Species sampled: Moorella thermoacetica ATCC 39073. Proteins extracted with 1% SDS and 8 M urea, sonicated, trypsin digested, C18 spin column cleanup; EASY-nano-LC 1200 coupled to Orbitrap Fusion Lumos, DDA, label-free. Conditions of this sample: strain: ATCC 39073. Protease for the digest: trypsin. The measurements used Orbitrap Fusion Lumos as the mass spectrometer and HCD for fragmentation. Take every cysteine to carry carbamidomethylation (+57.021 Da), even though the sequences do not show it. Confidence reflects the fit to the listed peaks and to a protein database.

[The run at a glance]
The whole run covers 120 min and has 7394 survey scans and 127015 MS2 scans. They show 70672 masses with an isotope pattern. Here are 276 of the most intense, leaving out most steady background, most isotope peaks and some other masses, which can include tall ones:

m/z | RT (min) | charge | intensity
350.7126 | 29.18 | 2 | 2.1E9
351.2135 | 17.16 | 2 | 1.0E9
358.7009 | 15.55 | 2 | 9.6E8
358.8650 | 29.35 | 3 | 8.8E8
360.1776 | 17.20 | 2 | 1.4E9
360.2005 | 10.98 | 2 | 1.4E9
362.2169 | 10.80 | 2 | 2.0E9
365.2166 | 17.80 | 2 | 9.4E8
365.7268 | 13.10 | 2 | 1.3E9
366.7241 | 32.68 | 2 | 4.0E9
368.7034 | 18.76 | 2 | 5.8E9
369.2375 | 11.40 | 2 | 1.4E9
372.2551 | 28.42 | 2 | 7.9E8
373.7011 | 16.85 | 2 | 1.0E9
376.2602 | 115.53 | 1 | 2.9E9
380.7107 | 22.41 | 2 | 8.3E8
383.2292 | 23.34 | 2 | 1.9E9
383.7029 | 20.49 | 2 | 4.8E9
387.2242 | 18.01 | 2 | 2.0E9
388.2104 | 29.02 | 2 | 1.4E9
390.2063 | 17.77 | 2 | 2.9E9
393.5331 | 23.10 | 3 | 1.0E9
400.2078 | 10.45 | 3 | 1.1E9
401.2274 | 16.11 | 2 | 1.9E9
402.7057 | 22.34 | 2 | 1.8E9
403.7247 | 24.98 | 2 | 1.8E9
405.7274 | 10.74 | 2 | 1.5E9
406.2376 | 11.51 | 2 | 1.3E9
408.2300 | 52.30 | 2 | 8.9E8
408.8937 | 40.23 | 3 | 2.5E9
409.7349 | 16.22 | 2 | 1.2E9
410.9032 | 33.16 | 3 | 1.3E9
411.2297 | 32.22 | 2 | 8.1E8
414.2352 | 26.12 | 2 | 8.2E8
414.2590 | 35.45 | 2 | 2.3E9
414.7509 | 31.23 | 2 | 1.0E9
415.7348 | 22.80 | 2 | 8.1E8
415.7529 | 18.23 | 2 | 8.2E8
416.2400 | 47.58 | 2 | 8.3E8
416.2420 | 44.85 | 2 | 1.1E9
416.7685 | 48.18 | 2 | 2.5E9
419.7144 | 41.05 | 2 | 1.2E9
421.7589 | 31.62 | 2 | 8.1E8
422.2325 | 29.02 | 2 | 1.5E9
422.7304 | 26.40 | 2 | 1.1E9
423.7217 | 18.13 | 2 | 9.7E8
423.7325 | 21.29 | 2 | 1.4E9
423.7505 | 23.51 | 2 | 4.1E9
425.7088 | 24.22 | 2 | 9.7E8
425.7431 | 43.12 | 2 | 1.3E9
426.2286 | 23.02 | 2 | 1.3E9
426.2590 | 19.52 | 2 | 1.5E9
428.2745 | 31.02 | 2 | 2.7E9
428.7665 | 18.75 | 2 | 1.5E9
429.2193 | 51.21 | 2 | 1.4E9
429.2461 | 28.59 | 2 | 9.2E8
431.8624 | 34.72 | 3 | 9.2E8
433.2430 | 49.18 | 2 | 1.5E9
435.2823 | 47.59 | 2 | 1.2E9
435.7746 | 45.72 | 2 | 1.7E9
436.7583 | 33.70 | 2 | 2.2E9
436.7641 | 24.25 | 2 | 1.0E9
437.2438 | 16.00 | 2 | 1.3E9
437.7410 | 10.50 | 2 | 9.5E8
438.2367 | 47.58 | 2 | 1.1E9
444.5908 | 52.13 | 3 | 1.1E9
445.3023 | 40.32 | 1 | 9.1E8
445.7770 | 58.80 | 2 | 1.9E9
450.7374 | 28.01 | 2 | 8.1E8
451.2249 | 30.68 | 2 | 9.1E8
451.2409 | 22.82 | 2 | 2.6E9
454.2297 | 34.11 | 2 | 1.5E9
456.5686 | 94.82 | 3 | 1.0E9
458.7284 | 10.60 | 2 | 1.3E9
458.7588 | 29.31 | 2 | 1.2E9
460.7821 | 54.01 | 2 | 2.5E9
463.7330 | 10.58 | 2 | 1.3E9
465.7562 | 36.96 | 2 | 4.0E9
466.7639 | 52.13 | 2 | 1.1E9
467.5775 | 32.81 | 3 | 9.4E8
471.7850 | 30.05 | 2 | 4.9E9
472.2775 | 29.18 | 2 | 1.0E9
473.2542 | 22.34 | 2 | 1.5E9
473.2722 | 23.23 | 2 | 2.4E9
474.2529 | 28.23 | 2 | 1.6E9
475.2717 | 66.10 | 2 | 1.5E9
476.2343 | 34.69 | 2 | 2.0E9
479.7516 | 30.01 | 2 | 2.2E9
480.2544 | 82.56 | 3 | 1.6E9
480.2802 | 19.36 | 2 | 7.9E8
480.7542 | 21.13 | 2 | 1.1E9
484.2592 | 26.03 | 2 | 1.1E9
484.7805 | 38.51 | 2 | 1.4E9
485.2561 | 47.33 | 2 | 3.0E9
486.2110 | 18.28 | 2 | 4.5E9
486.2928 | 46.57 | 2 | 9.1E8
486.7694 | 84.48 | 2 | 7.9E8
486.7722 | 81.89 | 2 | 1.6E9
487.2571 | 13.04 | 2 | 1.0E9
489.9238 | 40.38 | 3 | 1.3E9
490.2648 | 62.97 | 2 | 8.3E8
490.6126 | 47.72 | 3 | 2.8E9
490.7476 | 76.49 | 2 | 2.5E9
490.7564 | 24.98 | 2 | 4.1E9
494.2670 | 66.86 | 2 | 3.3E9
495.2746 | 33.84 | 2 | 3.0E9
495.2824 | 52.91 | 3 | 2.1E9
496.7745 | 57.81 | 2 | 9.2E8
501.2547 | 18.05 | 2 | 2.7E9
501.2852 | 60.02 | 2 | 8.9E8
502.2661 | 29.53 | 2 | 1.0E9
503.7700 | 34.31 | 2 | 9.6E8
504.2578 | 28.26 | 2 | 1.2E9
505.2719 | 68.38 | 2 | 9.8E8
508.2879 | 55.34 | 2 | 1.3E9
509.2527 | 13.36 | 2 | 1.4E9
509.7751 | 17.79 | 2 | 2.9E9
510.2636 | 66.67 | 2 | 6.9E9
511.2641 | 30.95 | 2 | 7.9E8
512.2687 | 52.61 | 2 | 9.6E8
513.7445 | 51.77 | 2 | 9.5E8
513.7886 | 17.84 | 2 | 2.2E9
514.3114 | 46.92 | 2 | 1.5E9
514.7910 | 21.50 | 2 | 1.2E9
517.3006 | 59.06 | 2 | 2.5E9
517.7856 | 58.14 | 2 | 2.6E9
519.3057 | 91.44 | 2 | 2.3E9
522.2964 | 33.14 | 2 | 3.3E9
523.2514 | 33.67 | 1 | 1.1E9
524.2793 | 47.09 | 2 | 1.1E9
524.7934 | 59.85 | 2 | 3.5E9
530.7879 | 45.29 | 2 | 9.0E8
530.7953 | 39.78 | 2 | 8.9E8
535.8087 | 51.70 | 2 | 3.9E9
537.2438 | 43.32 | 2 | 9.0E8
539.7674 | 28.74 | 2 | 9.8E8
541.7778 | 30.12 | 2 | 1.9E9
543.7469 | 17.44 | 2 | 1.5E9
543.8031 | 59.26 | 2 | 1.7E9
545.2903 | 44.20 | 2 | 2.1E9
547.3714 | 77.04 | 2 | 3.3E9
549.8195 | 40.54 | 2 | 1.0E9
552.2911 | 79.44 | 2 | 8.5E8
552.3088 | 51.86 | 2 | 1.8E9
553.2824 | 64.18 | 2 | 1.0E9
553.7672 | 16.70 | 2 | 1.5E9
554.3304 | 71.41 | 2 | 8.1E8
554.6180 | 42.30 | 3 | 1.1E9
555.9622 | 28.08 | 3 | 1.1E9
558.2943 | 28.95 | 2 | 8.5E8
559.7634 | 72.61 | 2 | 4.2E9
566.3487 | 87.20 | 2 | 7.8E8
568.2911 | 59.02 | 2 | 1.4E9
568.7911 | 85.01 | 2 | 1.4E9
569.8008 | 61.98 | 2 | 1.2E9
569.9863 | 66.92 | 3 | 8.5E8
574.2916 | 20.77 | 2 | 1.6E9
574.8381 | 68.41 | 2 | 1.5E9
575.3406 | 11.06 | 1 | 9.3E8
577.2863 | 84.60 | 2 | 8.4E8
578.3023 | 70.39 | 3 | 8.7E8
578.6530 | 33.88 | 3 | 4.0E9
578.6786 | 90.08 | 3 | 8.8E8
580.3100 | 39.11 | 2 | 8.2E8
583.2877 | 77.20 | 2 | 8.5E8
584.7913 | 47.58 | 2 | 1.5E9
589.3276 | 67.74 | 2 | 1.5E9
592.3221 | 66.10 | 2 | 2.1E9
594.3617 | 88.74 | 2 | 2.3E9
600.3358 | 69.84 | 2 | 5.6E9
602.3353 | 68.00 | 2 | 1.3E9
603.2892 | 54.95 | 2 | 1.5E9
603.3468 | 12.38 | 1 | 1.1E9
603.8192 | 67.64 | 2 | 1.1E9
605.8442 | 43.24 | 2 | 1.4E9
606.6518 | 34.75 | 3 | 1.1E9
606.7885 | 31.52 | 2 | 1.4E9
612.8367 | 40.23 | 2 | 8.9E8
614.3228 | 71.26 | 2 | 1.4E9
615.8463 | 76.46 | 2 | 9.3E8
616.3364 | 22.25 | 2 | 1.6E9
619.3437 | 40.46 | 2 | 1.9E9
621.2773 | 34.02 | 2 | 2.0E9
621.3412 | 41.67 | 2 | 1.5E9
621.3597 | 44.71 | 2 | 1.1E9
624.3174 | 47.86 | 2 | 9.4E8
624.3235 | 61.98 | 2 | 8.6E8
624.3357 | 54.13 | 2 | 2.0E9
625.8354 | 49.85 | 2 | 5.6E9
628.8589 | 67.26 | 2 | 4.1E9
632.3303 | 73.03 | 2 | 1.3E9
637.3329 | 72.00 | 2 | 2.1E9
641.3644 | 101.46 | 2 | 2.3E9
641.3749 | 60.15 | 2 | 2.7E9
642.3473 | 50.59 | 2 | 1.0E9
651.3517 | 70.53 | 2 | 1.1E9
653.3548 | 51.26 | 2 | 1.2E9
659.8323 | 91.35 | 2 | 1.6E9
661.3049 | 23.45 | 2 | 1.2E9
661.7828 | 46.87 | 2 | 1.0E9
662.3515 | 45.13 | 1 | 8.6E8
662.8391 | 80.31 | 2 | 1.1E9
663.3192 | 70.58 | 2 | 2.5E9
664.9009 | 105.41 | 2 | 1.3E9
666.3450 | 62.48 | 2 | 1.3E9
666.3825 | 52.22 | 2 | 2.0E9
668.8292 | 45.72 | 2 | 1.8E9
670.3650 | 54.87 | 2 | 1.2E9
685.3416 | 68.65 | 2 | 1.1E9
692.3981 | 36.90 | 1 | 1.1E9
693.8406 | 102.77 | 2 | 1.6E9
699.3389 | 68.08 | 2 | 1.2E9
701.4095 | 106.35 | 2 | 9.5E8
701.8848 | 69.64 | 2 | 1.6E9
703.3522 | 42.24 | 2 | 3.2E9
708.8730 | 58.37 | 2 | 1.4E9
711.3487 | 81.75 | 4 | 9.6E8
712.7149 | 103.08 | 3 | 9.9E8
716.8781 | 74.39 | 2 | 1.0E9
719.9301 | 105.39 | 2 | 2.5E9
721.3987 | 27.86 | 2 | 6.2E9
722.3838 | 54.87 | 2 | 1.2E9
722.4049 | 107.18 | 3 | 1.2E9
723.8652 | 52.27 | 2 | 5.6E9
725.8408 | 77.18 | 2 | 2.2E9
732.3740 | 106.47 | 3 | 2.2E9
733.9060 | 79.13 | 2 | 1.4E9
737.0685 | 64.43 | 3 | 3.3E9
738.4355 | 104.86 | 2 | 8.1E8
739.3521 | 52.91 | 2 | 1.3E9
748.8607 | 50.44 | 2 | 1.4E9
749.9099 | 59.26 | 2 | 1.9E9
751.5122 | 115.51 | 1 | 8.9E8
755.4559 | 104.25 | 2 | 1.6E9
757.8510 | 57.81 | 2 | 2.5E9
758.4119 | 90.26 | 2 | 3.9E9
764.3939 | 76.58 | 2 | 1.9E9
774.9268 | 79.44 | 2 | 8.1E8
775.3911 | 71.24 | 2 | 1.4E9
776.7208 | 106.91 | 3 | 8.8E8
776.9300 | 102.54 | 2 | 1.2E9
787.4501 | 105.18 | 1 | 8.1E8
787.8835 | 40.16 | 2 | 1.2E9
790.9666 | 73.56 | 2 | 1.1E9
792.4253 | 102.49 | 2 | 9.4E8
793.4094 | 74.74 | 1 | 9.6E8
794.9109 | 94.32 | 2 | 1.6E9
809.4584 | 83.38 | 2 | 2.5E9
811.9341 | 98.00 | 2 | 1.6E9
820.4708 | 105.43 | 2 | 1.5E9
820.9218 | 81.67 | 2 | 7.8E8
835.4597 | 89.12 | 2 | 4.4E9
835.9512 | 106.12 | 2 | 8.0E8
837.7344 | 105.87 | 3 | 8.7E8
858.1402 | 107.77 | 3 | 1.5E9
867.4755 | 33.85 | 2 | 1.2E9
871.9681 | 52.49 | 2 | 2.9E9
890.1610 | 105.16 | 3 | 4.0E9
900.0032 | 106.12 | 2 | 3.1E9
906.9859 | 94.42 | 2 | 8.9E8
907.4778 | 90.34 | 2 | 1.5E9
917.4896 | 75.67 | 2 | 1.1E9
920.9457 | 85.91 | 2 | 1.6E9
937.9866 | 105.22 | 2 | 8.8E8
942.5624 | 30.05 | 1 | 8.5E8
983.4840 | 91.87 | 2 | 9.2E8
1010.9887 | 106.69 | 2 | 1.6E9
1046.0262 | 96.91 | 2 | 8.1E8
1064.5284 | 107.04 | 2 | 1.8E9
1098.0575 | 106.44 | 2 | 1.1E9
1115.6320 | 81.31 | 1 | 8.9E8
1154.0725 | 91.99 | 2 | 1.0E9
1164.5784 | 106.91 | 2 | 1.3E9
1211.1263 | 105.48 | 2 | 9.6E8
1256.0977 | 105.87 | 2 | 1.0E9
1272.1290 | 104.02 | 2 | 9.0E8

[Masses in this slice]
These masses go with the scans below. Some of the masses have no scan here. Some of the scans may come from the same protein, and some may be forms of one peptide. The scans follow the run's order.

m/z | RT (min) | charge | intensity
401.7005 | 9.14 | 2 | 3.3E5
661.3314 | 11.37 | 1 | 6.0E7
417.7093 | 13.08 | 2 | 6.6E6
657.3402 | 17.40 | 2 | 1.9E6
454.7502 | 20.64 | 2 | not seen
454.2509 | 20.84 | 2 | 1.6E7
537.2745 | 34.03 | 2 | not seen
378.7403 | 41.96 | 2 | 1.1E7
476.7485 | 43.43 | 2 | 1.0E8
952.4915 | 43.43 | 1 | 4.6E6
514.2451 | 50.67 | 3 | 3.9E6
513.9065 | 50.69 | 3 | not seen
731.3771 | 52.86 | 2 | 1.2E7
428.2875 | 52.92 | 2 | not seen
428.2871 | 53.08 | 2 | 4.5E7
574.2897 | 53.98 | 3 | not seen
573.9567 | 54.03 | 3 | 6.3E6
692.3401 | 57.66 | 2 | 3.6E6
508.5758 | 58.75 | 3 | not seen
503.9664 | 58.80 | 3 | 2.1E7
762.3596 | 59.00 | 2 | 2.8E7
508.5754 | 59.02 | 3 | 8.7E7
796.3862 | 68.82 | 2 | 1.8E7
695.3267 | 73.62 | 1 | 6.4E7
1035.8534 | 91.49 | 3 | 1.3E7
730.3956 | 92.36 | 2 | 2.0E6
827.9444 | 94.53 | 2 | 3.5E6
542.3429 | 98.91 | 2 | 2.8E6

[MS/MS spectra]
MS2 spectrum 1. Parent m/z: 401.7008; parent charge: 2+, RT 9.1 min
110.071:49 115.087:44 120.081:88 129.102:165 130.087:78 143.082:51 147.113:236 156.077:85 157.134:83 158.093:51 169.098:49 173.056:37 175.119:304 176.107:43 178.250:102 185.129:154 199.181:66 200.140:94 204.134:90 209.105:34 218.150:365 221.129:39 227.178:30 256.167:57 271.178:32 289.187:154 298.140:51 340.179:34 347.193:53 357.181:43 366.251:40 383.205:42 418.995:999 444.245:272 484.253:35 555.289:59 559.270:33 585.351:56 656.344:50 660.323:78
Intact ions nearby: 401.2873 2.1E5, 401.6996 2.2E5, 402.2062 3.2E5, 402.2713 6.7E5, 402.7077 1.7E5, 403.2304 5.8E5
Potential peptides: {"AATDPAEK": "98%"}
From: Anti-sigma-W factor RsiW (Moth_2363, Q2RFZ4)
Peak annotations: y_4 = 444.245, y_1 = 147.113, y_1-H2O = 129.102, y_6 = 660.323, y_1-NH3 = 130.087, y_3 = 347.193, internal-PAE = 298.140, b_2 = 143.082, a_2 = 115.087, y_7-H2O^2 = 357.181, y_5 = 559.270

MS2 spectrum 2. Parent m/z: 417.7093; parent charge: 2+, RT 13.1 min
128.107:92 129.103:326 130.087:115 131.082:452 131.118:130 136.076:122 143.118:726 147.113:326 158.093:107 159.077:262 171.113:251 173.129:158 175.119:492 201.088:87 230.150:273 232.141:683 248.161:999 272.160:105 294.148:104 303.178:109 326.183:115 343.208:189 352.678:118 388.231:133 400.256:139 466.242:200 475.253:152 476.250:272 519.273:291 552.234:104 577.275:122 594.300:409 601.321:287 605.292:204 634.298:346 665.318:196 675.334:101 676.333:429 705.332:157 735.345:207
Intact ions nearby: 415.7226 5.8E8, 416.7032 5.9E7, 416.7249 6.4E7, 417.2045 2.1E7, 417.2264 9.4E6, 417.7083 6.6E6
Potential peptides: {"VTDMAAAR": "99%"}
From: Anti-sigma-W factor RsiW (Moth_2363, Q2RFZ4)
Peak annotations: y_1 = 175.119, y_6 = 634.298, y_5 = 519.273, y_7 = 735.345, a_2 = 173.129, y_4 = 388.231, y_1-NH3 = 158.093

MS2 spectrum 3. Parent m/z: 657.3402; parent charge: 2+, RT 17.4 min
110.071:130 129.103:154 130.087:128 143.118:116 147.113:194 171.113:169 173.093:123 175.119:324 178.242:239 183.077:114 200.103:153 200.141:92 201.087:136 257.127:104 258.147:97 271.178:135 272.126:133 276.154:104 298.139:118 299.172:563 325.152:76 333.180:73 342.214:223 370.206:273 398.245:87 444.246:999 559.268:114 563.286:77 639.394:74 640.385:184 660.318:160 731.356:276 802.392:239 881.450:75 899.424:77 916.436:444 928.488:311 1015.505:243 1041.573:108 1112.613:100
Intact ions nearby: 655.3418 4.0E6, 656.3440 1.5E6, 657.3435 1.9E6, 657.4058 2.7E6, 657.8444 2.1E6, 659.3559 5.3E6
Against scan 1, this peptide measures about 511.28 Da heavier. The peaks in common include scan 1's y_1, y_4, y_5 and y_6.
Potential peptides: {"VAQVNAATDPAEK": "99%"}
From: Anti-sigma-W factor RsiW (Moth_2363, Q2RFZ4)
Peak annotations: y_4 = 444.246, b_3 = 299.172, y_9 = 916.436, y_7 = 731.356, y_10 = 1015.505, y_8 = 802.392, y_1 = 147.113, b_2 = 171.113, y_6 = 660.318, y_1-H2O = 129.103, internal-AQ = 200.103, a_3 = 271.178, y_1-NH3 = 130.087, internal-AT = 173.093, internal-PAE = 298.139, a_2 = 143.118, y_5 = 559.268, y_2 = 276.154, internal-NAA = 257.127, y_2-H2O = 258.147, b_4 = 398.245, y_11-H2O^2 = 563.286
Looks chimeric with: EAALGGRPEVGEK, 2+, precursor 656.85. Ions: b_2 = 201.087, b_3 = 272.126, b_9 = 881.450, y_9 = 928.488, y_10 = 1041.573

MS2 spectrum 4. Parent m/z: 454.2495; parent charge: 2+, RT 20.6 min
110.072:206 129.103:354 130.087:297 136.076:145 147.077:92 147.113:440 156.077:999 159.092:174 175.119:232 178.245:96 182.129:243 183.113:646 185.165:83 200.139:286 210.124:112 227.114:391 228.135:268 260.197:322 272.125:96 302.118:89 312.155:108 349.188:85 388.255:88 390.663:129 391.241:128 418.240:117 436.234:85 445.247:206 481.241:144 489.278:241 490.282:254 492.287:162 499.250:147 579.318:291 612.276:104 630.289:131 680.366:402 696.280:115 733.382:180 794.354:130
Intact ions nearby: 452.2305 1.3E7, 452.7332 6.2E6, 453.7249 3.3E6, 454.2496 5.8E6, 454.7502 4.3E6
Potential peptides: {"QVTSTMLK": "99%"}
From: Anti-sigma-W factor RsiW (Moth_2363, Q2RFZ4)
Peak annotations: y_1 = 147.113, y_6 = 680.366, y_1-H2O = 129.103, y_2 = 260.197, y_1-NH3 = 130.087, y_5 = 579.318, a_2 = 200.139, b_2 = 228.135, precursor-H2O^2 = 445.247, y_4 = 492.287, b_5-H2O = 499.250, b_6-H2O = 630.289, y_3 = 391.241, b_2-H2O = 210.124, b_3-NH3 = 312.155

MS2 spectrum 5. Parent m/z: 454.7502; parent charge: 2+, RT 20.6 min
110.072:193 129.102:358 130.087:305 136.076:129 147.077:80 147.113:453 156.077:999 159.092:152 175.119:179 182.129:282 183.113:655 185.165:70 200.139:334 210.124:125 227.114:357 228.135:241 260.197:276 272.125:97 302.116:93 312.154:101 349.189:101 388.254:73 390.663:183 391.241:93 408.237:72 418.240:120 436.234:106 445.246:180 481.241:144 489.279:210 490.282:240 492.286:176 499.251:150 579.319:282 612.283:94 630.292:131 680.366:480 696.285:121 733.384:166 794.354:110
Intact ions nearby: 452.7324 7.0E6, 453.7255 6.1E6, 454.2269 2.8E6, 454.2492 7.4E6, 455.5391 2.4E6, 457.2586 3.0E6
Potential peptides: {"QVTSTMLK isolated at M+1": "99%"}
From: Anti-sigma-W factor RsiW (Moth_2363, Q2RFZ4)
Peak annotations: y_6 = 680.366, y_1 = 147.113, y_1-H2O = 129.102, a_2 = 200.139, y_1-NH3 = 130.087, y_5 = 579.319, y_2 = 260.197, b_2 = 228.135, precursor-H2O^2 = 445.246, y_4 = 492.286, b_5-H2O = 499.251, b_6-H2O = 630.292, b_2-H2O = 210.124, b_3-NH3 = 312.154, y_3 = 391.241

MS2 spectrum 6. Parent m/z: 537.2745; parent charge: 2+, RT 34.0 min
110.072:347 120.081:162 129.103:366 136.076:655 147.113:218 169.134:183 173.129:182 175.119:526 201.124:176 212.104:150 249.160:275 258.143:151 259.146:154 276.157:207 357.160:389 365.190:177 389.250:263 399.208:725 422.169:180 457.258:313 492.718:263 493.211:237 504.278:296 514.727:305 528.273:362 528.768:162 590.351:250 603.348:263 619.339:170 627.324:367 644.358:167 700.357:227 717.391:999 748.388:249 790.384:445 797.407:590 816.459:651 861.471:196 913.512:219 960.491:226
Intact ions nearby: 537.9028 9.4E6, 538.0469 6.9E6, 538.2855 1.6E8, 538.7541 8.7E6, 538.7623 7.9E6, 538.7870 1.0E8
Potential peptides: {"CPVNVDITR": "99%"}
From: 4Fe-4S ferredoxin, iron-sulfur binding protein (Moth_0815, Q2RKA7)
Peak annotations: y_6 = 717.391, y_7 = 816.459, y_1 = 175.119, b_3 = 357.160, precursor-H2O^2 = 528.273, y_8^2 = 457.258, y_4 = 504.278, y_3 = 389.250, y_5 = 603.348, y_6-NH3 = 700.357, y_8 = 913.512

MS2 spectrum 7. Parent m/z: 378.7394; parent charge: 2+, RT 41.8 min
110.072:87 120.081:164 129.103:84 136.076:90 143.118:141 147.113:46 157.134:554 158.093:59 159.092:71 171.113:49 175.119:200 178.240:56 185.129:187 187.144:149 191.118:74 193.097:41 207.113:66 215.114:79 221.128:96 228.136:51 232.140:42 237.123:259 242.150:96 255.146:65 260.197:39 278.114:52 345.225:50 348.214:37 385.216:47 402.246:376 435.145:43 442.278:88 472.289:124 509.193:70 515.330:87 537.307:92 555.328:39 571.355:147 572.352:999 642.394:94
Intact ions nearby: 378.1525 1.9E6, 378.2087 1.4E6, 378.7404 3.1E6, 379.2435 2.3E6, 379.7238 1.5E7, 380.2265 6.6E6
Potential peptides: {"ALGIGLGR": "99%"}
From: Holo-[acyl-carrier-protein] synthase (acpS, Q2RGI1)
Peak annotations: y_6 = 572.352, a_2 = 157.134, y_4 = 402.246, y_1 = 175.119, b_2 = 185.129, internal-LG-CO = 143.118, b_3 = 242.150, y_5 = 515.330, y_2-NH3 = 215.114, y_1-NH3 = 158.093, internal-GIG = 228.136, y_3 = 345.225, internal-LG = 171.113, y_4-NH3 = 385.216, y_2 = 232.140, y_6-NH3 = 555.328

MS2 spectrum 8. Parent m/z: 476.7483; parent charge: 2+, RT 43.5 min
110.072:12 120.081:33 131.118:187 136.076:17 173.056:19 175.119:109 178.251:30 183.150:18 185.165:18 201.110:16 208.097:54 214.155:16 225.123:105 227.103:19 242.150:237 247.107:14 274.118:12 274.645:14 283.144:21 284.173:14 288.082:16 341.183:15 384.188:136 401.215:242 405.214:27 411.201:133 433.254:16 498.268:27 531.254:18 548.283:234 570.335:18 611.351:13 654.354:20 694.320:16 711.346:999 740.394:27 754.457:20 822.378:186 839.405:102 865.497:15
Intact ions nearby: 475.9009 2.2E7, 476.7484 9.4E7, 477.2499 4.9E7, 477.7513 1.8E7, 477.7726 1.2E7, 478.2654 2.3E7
Potential peptides: {"LQYFPER": "99%"}
From: 4Fe-4S ferredoxin, iron-sulfur binding protein (Moth_0815, Q2RKA7)
Peak annotations: y_5 = 711.346, y_3 = 401.215, b_2 = 242.150, y_4 = 548.283, y_6-NH3 = 822.378, y_3-NH3 = 384.188, y_6-H2O^2 = 411.201, y_1 = 175.119, b_2-NH3 = 225.123, y_6 = 839.405, immonium F = 120.081, b_3 = 405.214, internal-PE = 227.103, y_4-NH3 = 531.254, immonium Y = 136.076, y_5-NH3 = 694.320, a_2 = 214.155, y_4^2 = 274.645

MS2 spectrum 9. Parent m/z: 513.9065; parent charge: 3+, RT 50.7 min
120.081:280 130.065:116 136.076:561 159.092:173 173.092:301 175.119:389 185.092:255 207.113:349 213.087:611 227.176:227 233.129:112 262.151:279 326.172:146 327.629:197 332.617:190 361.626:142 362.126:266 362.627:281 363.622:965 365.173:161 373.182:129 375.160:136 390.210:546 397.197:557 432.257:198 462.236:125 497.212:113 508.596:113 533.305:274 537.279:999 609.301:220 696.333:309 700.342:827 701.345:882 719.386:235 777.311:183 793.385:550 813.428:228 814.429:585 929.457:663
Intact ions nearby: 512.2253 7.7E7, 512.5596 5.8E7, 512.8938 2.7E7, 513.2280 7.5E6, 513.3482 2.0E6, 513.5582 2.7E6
Potential peptides: {"M[+15.9949]FEHPYWTAVSR": "90%"}
From: 4Fe-4S ferredoxin, iron-sulfur binding protein (Moth_0815, Q2RKA7)
Peak annotations: immonium Y = 136.076, y_1 = 175.119, immonium F = 120.081, y_2 = 262.151, y_5 = 533.305, y_6 = 719.386, y_4 = 432.257, immonium W = 159.092, b_4-CH4SO = 497.212

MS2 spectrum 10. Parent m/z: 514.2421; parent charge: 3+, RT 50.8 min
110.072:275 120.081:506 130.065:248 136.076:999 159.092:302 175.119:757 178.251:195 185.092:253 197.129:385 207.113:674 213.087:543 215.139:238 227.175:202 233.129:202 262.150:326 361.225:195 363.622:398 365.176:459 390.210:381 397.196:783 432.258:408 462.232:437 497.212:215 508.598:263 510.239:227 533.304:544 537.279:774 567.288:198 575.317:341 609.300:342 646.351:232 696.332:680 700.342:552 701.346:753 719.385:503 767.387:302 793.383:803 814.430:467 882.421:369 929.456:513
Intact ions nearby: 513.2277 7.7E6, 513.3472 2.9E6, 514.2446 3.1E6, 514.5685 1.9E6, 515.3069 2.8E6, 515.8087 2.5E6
Potential peptides: {"M[+15.9949]FEHPYWTAVSR isolated at M+1": "99%"}
From: 4Fe-4S ferredoxin, iron-sulfur binding protein (Moth_0815, Q2RKA7)
Peak annotations: immonium Y = 136.076, y_1 = 175.119, y_5 = 533.304, immonium F = 120.081, y_6 = 719.385, y_4 = 432.258, y_2 = 262.150, immonium W = 159.092, immonium H = 110.072, b_4-CH4SO = 497.212, y_3 = 361.225

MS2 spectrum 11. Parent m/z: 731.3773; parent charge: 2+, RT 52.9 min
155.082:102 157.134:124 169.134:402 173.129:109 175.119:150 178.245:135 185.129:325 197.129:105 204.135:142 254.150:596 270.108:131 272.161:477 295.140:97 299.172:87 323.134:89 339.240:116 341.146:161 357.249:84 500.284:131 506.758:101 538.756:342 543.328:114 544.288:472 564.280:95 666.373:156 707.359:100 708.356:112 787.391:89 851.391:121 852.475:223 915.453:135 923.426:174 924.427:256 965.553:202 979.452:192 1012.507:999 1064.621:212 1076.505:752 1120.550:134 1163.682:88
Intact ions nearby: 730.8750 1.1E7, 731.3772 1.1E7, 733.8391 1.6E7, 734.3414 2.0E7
Potential peptides: no confident match

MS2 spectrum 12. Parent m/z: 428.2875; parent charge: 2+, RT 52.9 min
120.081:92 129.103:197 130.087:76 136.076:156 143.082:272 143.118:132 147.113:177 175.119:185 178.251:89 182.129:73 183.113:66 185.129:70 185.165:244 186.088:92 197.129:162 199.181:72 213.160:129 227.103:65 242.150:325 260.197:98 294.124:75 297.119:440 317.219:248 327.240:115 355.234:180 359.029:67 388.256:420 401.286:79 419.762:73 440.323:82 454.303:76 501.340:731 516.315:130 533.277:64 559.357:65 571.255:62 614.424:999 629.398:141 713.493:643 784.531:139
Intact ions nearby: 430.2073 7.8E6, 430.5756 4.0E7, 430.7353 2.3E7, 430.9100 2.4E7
Potential peptides: {"AAVLLAGLK": "99%"}
From: Anti-sigma-W factor RsiW (Moth_2363, Q2RFZ4)
Peak annotations: y_6 = 614.424, y_5 = 501.340, y_7 = 713.493, y_4 = 388.256, b_3 = 242.150, b_2 = 143.082, y_3 = 317.219, internal-VL-CO = 185.165, y_1-H2O = 129.103, b_4 = 355.234, y_1 = 147.113, y_8 = 784.531, internal-VL = 213.160, a_4 = 327.240, y_2 = 260.197, y_1-NH3 = 130.087, internal-LA = 185.129

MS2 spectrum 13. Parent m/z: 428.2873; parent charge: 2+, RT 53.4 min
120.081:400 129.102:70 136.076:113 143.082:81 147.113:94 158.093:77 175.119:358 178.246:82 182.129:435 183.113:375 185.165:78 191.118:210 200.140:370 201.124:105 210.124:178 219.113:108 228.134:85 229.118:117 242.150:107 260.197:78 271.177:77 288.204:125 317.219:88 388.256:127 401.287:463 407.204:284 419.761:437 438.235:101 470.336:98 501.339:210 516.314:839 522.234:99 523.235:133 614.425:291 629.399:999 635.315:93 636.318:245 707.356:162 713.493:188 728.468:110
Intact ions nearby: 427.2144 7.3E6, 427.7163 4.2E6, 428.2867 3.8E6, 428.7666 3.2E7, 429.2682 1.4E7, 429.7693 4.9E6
The same precursor as scan 12. Recurring here: scan 12's b_3, y_1, y_2, y_3, y_4, y_5, y_6 and y_7.
Potential peptides: {"AAVLLAGLK": "90%"}
From: Anti-sigma-W factor RsiW (Moth_2363, Q2RFZ4)
Peak annotations: y_6 = 614.425, y_5 = 501.339, y_7 = 713.493, y_4 = 388.256, b_3 = 242.150, y_1 = 147.113, y_3 = 317.219, b_2 = 143.082, y_2 = 260.197, y_1-H2O = 129.102
Looks chimeric with: QVIDLIR, 2+, precursor 428.77. Ions: y_1 = 175.119, b_2 = 228.134, y_2 = 288.204, y_3 = 401.287, y_4 = 516.314, y_5 = 629.399, y_6 = 728.468

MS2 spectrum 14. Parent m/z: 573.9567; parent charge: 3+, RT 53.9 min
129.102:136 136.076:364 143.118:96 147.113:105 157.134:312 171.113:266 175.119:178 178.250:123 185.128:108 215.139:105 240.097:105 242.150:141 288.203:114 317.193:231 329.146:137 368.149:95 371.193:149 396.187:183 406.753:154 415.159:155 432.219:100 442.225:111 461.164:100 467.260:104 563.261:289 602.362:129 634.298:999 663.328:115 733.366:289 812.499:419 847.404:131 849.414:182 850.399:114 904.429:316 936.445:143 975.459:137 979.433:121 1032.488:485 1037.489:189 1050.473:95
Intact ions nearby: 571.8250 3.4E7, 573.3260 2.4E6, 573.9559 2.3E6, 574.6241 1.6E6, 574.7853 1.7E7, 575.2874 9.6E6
Potential peptides: {"ALEQQLTSWDDASKK": "99%"}
From: Anti-sigma-W factor RsiW (Moth_2363, Q2RFZ4)
Peak annotations: a_2 = 157.134, y_9 = 1037.489, y_7 = 849.414, y_8 = 936.445, y_1-H2O = 129.102, y_6 = 663.328, b_4 = 442.225, b_2 = 185.128, y_1 = 147.113

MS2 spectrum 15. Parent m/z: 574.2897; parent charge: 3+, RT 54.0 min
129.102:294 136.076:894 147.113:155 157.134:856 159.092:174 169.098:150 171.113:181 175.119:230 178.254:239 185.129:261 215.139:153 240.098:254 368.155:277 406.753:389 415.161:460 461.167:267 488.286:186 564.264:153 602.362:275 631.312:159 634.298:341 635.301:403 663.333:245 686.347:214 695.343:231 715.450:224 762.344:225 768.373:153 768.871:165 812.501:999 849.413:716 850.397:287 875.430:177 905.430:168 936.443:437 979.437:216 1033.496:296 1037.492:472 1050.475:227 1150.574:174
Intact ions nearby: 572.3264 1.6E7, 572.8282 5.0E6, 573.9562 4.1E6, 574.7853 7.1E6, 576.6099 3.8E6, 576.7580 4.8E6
Potential peptides: {"ALEQQLTSWDDASKK isolated at M+1": "98%"}
From: Anti-sigma-W factor RsiW (Moth_2363, Q2RFZ4)
Peak annotations: a_2 = 157.134, y_7 = 849.413, y_9 = 1037.492, y_8 = 936.443, y_1-H2O = 129.102, b_2 = 185.129, y_6 = 663.333, y_12-NH3^2 = 695.343, y_10 = 1150.574, immonium W = 159.092, y_13^2 13C = 768.871, y_11-NH3^2 = 631.312, y_1 = 147.113, y_13^2 = 768.373

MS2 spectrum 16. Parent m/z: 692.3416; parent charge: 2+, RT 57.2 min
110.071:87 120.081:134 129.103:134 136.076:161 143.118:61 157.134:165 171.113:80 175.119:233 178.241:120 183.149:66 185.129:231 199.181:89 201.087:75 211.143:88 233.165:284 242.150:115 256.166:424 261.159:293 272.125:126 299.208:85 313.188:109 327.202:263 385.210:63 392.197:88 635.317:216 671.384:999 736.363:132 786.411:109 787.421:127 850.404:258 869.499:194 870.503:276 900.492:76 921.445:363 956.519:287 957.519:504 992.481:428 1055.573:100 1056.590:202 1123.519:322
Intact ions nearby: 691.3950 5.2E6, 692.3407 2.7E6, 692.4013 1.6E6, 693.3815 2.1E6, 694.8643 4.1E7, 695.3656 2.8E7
Potential peptides: {"LFMAANTPEAYR": "99%"}
From: Glycosyltransferase RgtA/B/C/D-like domain-containing protein (Moth_1929, Q2RH61)
Peak annotations: y_9 = 992.481, y_8 = 921.445, y_10 = 1123.519, b_2 = 261.159, a_2 = 233.165, y_7 = 850.404, y_1 = 175.119, y_5 = 635.317, immonium Y = 136.076, immonium F = 120.081, y_6 = 736.363, b_3 = 392.197
Looks chimeric with: ALAAVGLDPGAATVR, 2+, precursor 691.39. Ions: b_2 = 185.129, b_3 = 256.166, b_4 = 327.202, y_7 = 671.384, y_8 = 786.411, y_10 = 956.519

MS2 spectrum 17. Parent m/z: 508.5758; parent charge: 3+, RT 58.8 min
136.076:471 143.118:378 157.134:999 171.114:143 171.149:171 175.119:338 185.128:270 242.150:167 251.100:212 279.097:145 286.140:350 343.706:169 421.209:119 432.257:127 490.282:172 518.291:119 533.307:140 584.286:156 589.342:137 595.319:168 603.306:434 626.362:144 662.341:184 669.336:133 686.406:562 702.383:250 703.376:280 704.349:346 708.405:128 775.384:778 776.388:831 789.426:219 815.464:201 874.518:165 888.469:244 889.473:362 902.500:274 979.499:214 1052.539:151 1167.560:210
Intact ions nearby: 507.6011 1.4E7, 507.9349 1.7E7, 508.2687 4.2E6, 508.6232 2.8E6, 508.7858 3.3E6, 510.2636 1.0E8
Against scan 9, this peptide measures about 15.99 Da lighter. Shared peaks include scan 9's y_1, y_4 and y_5.
Potential peptides: {"MFEHPYWTAVSR": "90%"}
From: 4Fe-4S ferredoxin, iron-sulfur binding protein (Moth_0815, Q2RKA7)
Peak annotations: immonium Y = 136.076, y_1 = 175.119, y_8 = 979.499, y_5 = 533.307, y_4 = 432.257
Looks chimeric with: ALGIDYIATGHYAR, 3+, precursor 507.60. Ions: b_2 = 185.128, b_3 = 242.150, y_6 = 704.349, y_7 = 775.384, y_8 = 888.469

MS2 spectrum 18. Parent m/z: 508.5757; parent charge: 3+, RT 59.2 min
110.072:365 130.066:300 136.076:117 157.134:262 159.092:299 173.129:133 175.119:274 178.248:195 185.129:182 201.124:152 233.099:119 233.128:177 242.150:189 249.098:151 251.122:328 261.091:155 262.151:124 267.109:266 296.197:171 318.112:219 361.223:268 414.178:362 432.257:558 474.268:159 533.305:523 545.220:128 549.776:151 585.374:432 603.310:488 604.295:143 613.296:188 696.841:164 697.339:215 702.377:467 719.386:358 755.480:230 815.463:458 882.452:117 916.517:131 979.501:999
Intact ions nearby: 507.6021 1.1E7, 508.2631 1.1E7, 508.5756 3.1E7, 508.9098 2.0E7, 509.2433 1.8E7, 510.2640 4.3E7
The same precursor as scan 17 and at about the same time. Recurring here: scan 17's y_1, y_4, y_5 and y_8.
Potential peptides: {"MFEHPYWTAVSR": "99%"}
From: 4Fe-4S ferredoxin, iron-sulfur binding protein (Moth_0815, Q2RKA7)
Peak annotations: y_8 = 979.501, y_4 = 432.257, y_5 = 533.305, immonium H = 110.072, internal-FEH = 414.178, y_6 = 719.386, a_2 = 251.122, immonium W = 159.092, y_1 = 175.119, y_3 = 361.223, internal-EH = 267.109, y_11^2 13C = 697.339, y_11^2 = 696.841, internal-EH-H2O = 249.098, y_9-H2O^2 = 549.776, b_4 = 545.220, y_2 = 262.151, immonium Y = 136.076, y_7 = 882.452

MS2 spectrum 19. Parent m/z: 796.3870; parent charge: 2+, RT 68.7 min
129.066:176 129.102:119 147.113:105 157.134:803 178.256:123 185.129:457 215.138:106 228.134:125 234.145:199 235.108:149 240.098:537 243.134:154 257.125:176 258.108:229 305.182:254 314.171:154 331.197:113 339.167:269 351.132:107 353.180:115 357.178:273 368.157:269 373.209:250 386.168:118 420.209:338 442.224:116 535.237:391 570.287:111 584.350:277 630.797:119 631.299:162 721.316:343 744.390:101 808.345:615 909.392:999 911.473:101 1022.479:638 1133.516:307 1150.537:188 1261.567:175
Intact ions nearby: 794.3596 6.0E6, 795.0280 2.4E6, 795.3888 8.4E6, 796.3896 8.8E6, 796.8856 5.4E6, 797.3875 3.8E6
Compared with scan 14, this peptide measures about 128.09 Da lighter. The peaks in common include that scan's b_2 and y_1. Shifted by that mass: scan 14's y_6 to 535.237 (y_5 here), y_7 to 721.316 (y_6 here), y_8 to 808.345 (y_7 here), y_9 to 909.392 (y_8 here).
Potential peptides: {"ALEQQLTSWDDASK": "99%"}
From: Anti-sigma-W factor RsiW (Moth_2363, Q2RFZ4)
Peak annotations: y_8 = 909.392, a_2 = 157.134, y_9 = 1022.479, y_7 = 808.345, internal-EQ-H2O = 240.098, b_2 = 185.129, y_5 = 535.237, y_6 = 721.316, y_4 = 420.209, y_10-NH3 = 1133.516, internal-EQQ-H2O = 368.157, y_3 = 305.182, internal-EQ = 258.108, y_2 = 234.145, y_10 = 1150.537, internal-QQ = 257.125, y_11-NH3 = 1261.567, y_11-H2O^2 13C = 631.299, internal-LE = 243.134, b_3 = 314.171, y_11-H2O^2 = 630.797, y_1-H2O = 129.102, internal-EQQ = 386.168, b_5 = 570.287, internal-LT = 215.138, y_1 = 147.113

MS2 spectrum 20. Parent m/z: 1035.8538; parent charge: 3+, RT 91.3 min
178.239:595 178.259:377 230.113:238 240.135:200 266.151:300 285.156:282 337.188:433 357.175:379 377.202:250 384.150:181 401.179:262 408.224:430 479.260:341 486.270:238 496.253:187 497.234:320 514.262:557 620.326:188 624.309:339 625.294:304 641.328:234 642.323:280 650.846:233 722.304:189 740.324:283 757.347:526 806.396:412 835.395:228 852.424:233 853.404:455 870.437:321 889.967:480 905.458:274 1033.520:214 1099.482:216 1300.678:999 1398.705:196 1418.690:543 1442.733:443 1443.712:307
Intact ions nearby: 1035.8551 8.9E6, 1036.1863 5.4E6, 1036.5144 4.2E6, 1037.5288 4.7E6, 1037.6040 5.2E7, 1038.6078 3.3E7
Potential peptides: {"QAGDLLEEAGDVQPPAAAAPGLQVDASGVTEK isolated at M+1": "90%"}
From: 4Fe-4S ferredoxin, iron-sulfur binding protein (Moth_0815, Q2RKA7)
Peak annotations: y_13 = 1300.678, y_19^2 = 889.967, y_15 = 1442.733, internal-PPAA = 337.188, internal-PPAAA = 408.224, y_8 = 806.396, internal-AGDL = 357.175, internal-PPAAAA = 479.260, internal-PPA = 266.151, internal-AAAA = 285.156, y_13-NH3^2 = 642.323, y_9 = 905.458, y_3 = 377.202, y_13^2 = 650.846, b_11 = 1099.482, y_10 = 1033.520, internal-PAA = 240.135, y_6 = 620.326

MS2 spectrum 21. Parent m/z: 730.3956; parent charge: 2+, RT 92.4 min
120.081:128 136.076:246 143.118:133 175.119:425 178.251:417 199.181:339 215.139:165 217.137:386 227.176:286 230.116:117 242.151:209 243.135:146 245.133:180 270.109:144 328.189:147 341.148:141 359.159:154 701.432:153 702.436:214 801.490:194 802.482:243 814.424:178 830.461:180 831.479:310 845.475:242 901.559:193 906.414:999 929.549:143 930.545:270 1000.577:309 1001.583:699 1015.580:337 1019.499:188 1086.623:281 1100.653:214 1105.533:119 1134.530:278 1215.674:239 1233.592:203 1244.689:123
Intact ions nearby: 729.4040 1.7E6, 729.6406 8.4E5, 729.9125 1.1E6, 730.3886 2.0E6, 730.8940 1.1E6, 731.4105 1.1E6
Potential peptides: {"MLEAGIDIIEISR": "90%"}
From: Holo-[acyl-carrier-protein] synthase (acpS, Q2RGI1)
Peak annotations: y_1 = 175.119, a_2 = 217.137, y_9 = 1015.580, y_10 = 1086.623, y_7 = 845.475, internal-AGI = 242.151, b_2 = 245.133
Looks chimeric with: ESAAVAVESGLIVGR, 2+, precursor 729.40. Ions: b_4 = 359.159, y_7 = 701.432, y_9 = 929.549, y_10 = 1000.577

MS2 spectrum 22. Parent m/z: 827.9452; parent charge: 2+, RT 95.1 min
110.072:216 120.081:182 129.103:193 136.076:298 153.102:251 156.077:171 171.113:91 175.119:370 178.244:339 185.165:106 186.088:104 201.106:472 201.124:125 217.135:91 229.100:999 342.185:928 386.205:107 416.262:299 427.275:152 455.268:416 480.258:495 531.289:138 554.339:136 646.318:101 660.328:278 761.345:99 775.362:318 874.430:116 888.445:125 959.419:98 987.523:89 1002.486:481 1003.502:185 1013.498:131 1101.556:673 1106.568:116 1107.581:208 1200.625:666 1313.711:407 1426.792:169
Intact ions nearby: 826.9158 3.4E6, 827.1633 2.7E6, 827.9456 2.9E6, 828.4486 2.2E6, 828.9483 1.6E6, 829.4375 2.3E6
Potential peptides: none found

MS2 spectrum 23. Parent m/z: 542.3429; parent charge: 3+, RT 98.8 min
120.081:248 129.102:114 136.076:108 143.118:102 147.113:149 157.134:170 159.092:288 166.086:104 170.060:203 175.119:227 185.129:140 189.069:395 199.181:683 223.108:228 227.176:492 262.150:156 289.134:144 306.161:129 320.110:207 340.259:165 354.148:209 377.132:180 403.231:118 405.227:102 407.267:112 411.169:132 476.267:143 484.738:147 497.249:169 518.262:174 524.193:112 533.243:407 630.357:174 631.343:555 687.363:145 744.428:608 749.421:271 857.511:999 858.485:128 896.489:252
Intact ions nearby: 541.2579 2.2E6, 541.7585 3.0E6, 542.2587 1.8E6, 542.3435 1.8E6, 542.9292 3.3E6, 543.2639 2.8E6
Potential peptides: none found
Some peaks fit a peptide that may have been co-isolated: LIILLDLDR, 2+, precursor 542.34. Ions: y_1 = 175.119, b_2 = 227.176, b_3 = 340.259, y_3 = 403.231, y_5 = 631.343, y_6 = 744.428, y_7 = 857.511

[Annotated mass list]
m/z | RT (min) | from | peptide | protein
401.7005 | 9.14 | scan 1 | AATDPAEK | Anti-sigma-W factor RsiW (Q2RFZ4)
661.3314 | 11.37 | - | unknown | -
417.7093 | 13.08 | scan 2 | VTDMAAAR | Anti-sigma-W factor RsiW (Q2RFZ4)
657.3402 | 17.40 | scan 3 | VAQVNAATDPAEK | Anti-sigma-W factor RsiW (Q2RFZ4)
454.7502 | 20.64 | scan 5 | QVTSTMLK isolated at M+1 | Anti-sigma-W factor RsiW (Q2RFZ4)
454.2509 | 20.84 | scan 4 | QVTSTMLK | Anti-sigma-W factor RsiW (Q2RFZ4)
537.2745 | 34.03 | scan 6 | CPVNVDITR | 4Fe-4S ferredoxin, iron-sulfur binding protein (Q2RKA7)
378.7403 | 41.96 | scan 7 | ALGIGLGR | acpS
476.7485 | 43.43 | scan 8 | LQYFPER | 4Fe-4S ferredoxin, iron-sulfur binding protein (Q2RKA7)
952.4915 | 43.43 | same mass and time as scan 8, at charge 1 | LQYFPER | 4Fe-4S ferredoxin, iron-sulfur binding protein (Q2RKA7)
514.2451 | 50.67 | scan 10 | M[+15.9949]FEHPYWTAVSR isolated at M+1 | 4Fe-4S ferredoxin, iron-sulfur binding protein (Q2RKA7)
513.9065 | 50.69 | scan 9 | M[+15.9949]FEHPYWTAVSR | 4Fe-4S ferredoxin, iron-sulfur binding protein (Q2RKA7)
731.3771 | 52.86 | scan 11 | unknown | -
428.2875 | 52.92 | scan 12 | AAVLLAGLK | Anti-sigma-W factor RsiW (Q2RFZ4)
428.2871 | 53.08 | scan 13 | AAVLLAGLK | Anti-sigma-W factor RsiW (Q2RFZ4)
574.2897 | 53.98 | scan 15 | ALEQQLTSWDDASKK isolated at M+1 | Anti-sigma-W factor RsiW (Q2RFZ4)
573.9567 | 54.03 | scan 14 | ALEQQLTSWDDASKK | Anti-sigma-W factor RsiW (Q2RFZ4)
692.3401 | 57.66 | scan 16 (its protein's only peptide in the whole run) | LFMAANTPEAYR | Glycosyltransferase RgtA/B/C/D-like domain-containing protein (Q2RH61) (rests on one peptide)
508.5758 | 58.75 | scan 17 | MFEHPYWTAVSR | 4Fe-4S ferredoxin, iron-sulfur binding protein (Q2RKA7)
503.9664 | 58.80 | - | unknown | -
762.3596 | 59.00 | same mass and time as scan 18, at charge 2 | MFEHPYWTAVSR | 4Fe-4S ferredoxin, iron-sulfur binding protein (Q2RKA7)
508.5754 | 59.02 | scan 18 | MFEHPYWTAVSR | 4Fe-4S ferredoxin, iron-sulfur binding protein (Q2RKA7)
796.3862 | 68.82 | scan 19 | ALEQQLTSWDDASK | Anti-sigma-W factor RsiW (Q2RFZ4)
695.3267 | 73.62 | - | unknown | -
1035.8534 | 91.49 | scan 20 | QAGDLLEEAGDVQPPAAAAPGLQVDASGVTEK isolated at M+1 | 4Fe-4S ferredoxin, iron-sulfur binding protein (Q2RKA7)
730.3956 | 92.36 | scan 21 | MLEAGIDIIEISR | acpS
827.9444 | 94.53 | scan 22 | unknown | -
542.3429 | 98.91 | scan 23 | unknown | -

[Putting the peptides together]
- Scans 1, 2, 3, 4, 5, 12, 13, 14, 15 and 19: 7 peptides of Anti-sigma-W factor RsiW (Moth_2363, Q2RFZ4). These scans cover residues 237-244, 247-254, 293-301, 331-343 and 352-366 of its 376 residues.
- Scans 6, 8, 9, 10, 17, 18 and 20: 4 peptides of 4Fe-4S ferredoxin, iron-sulfur binding protein (Moth_0815, Q2RKA7). These scans cover residues 179-210, 214-225, 293-299 and 315-323 of its 333 residues.
- Scans 7 and 21: 2 peptides of Holo-[acyl-carrier-protein] synthase (acpS, Q2RGI1). These scans cover residues 1-13 and 60-67 of its 128 residues.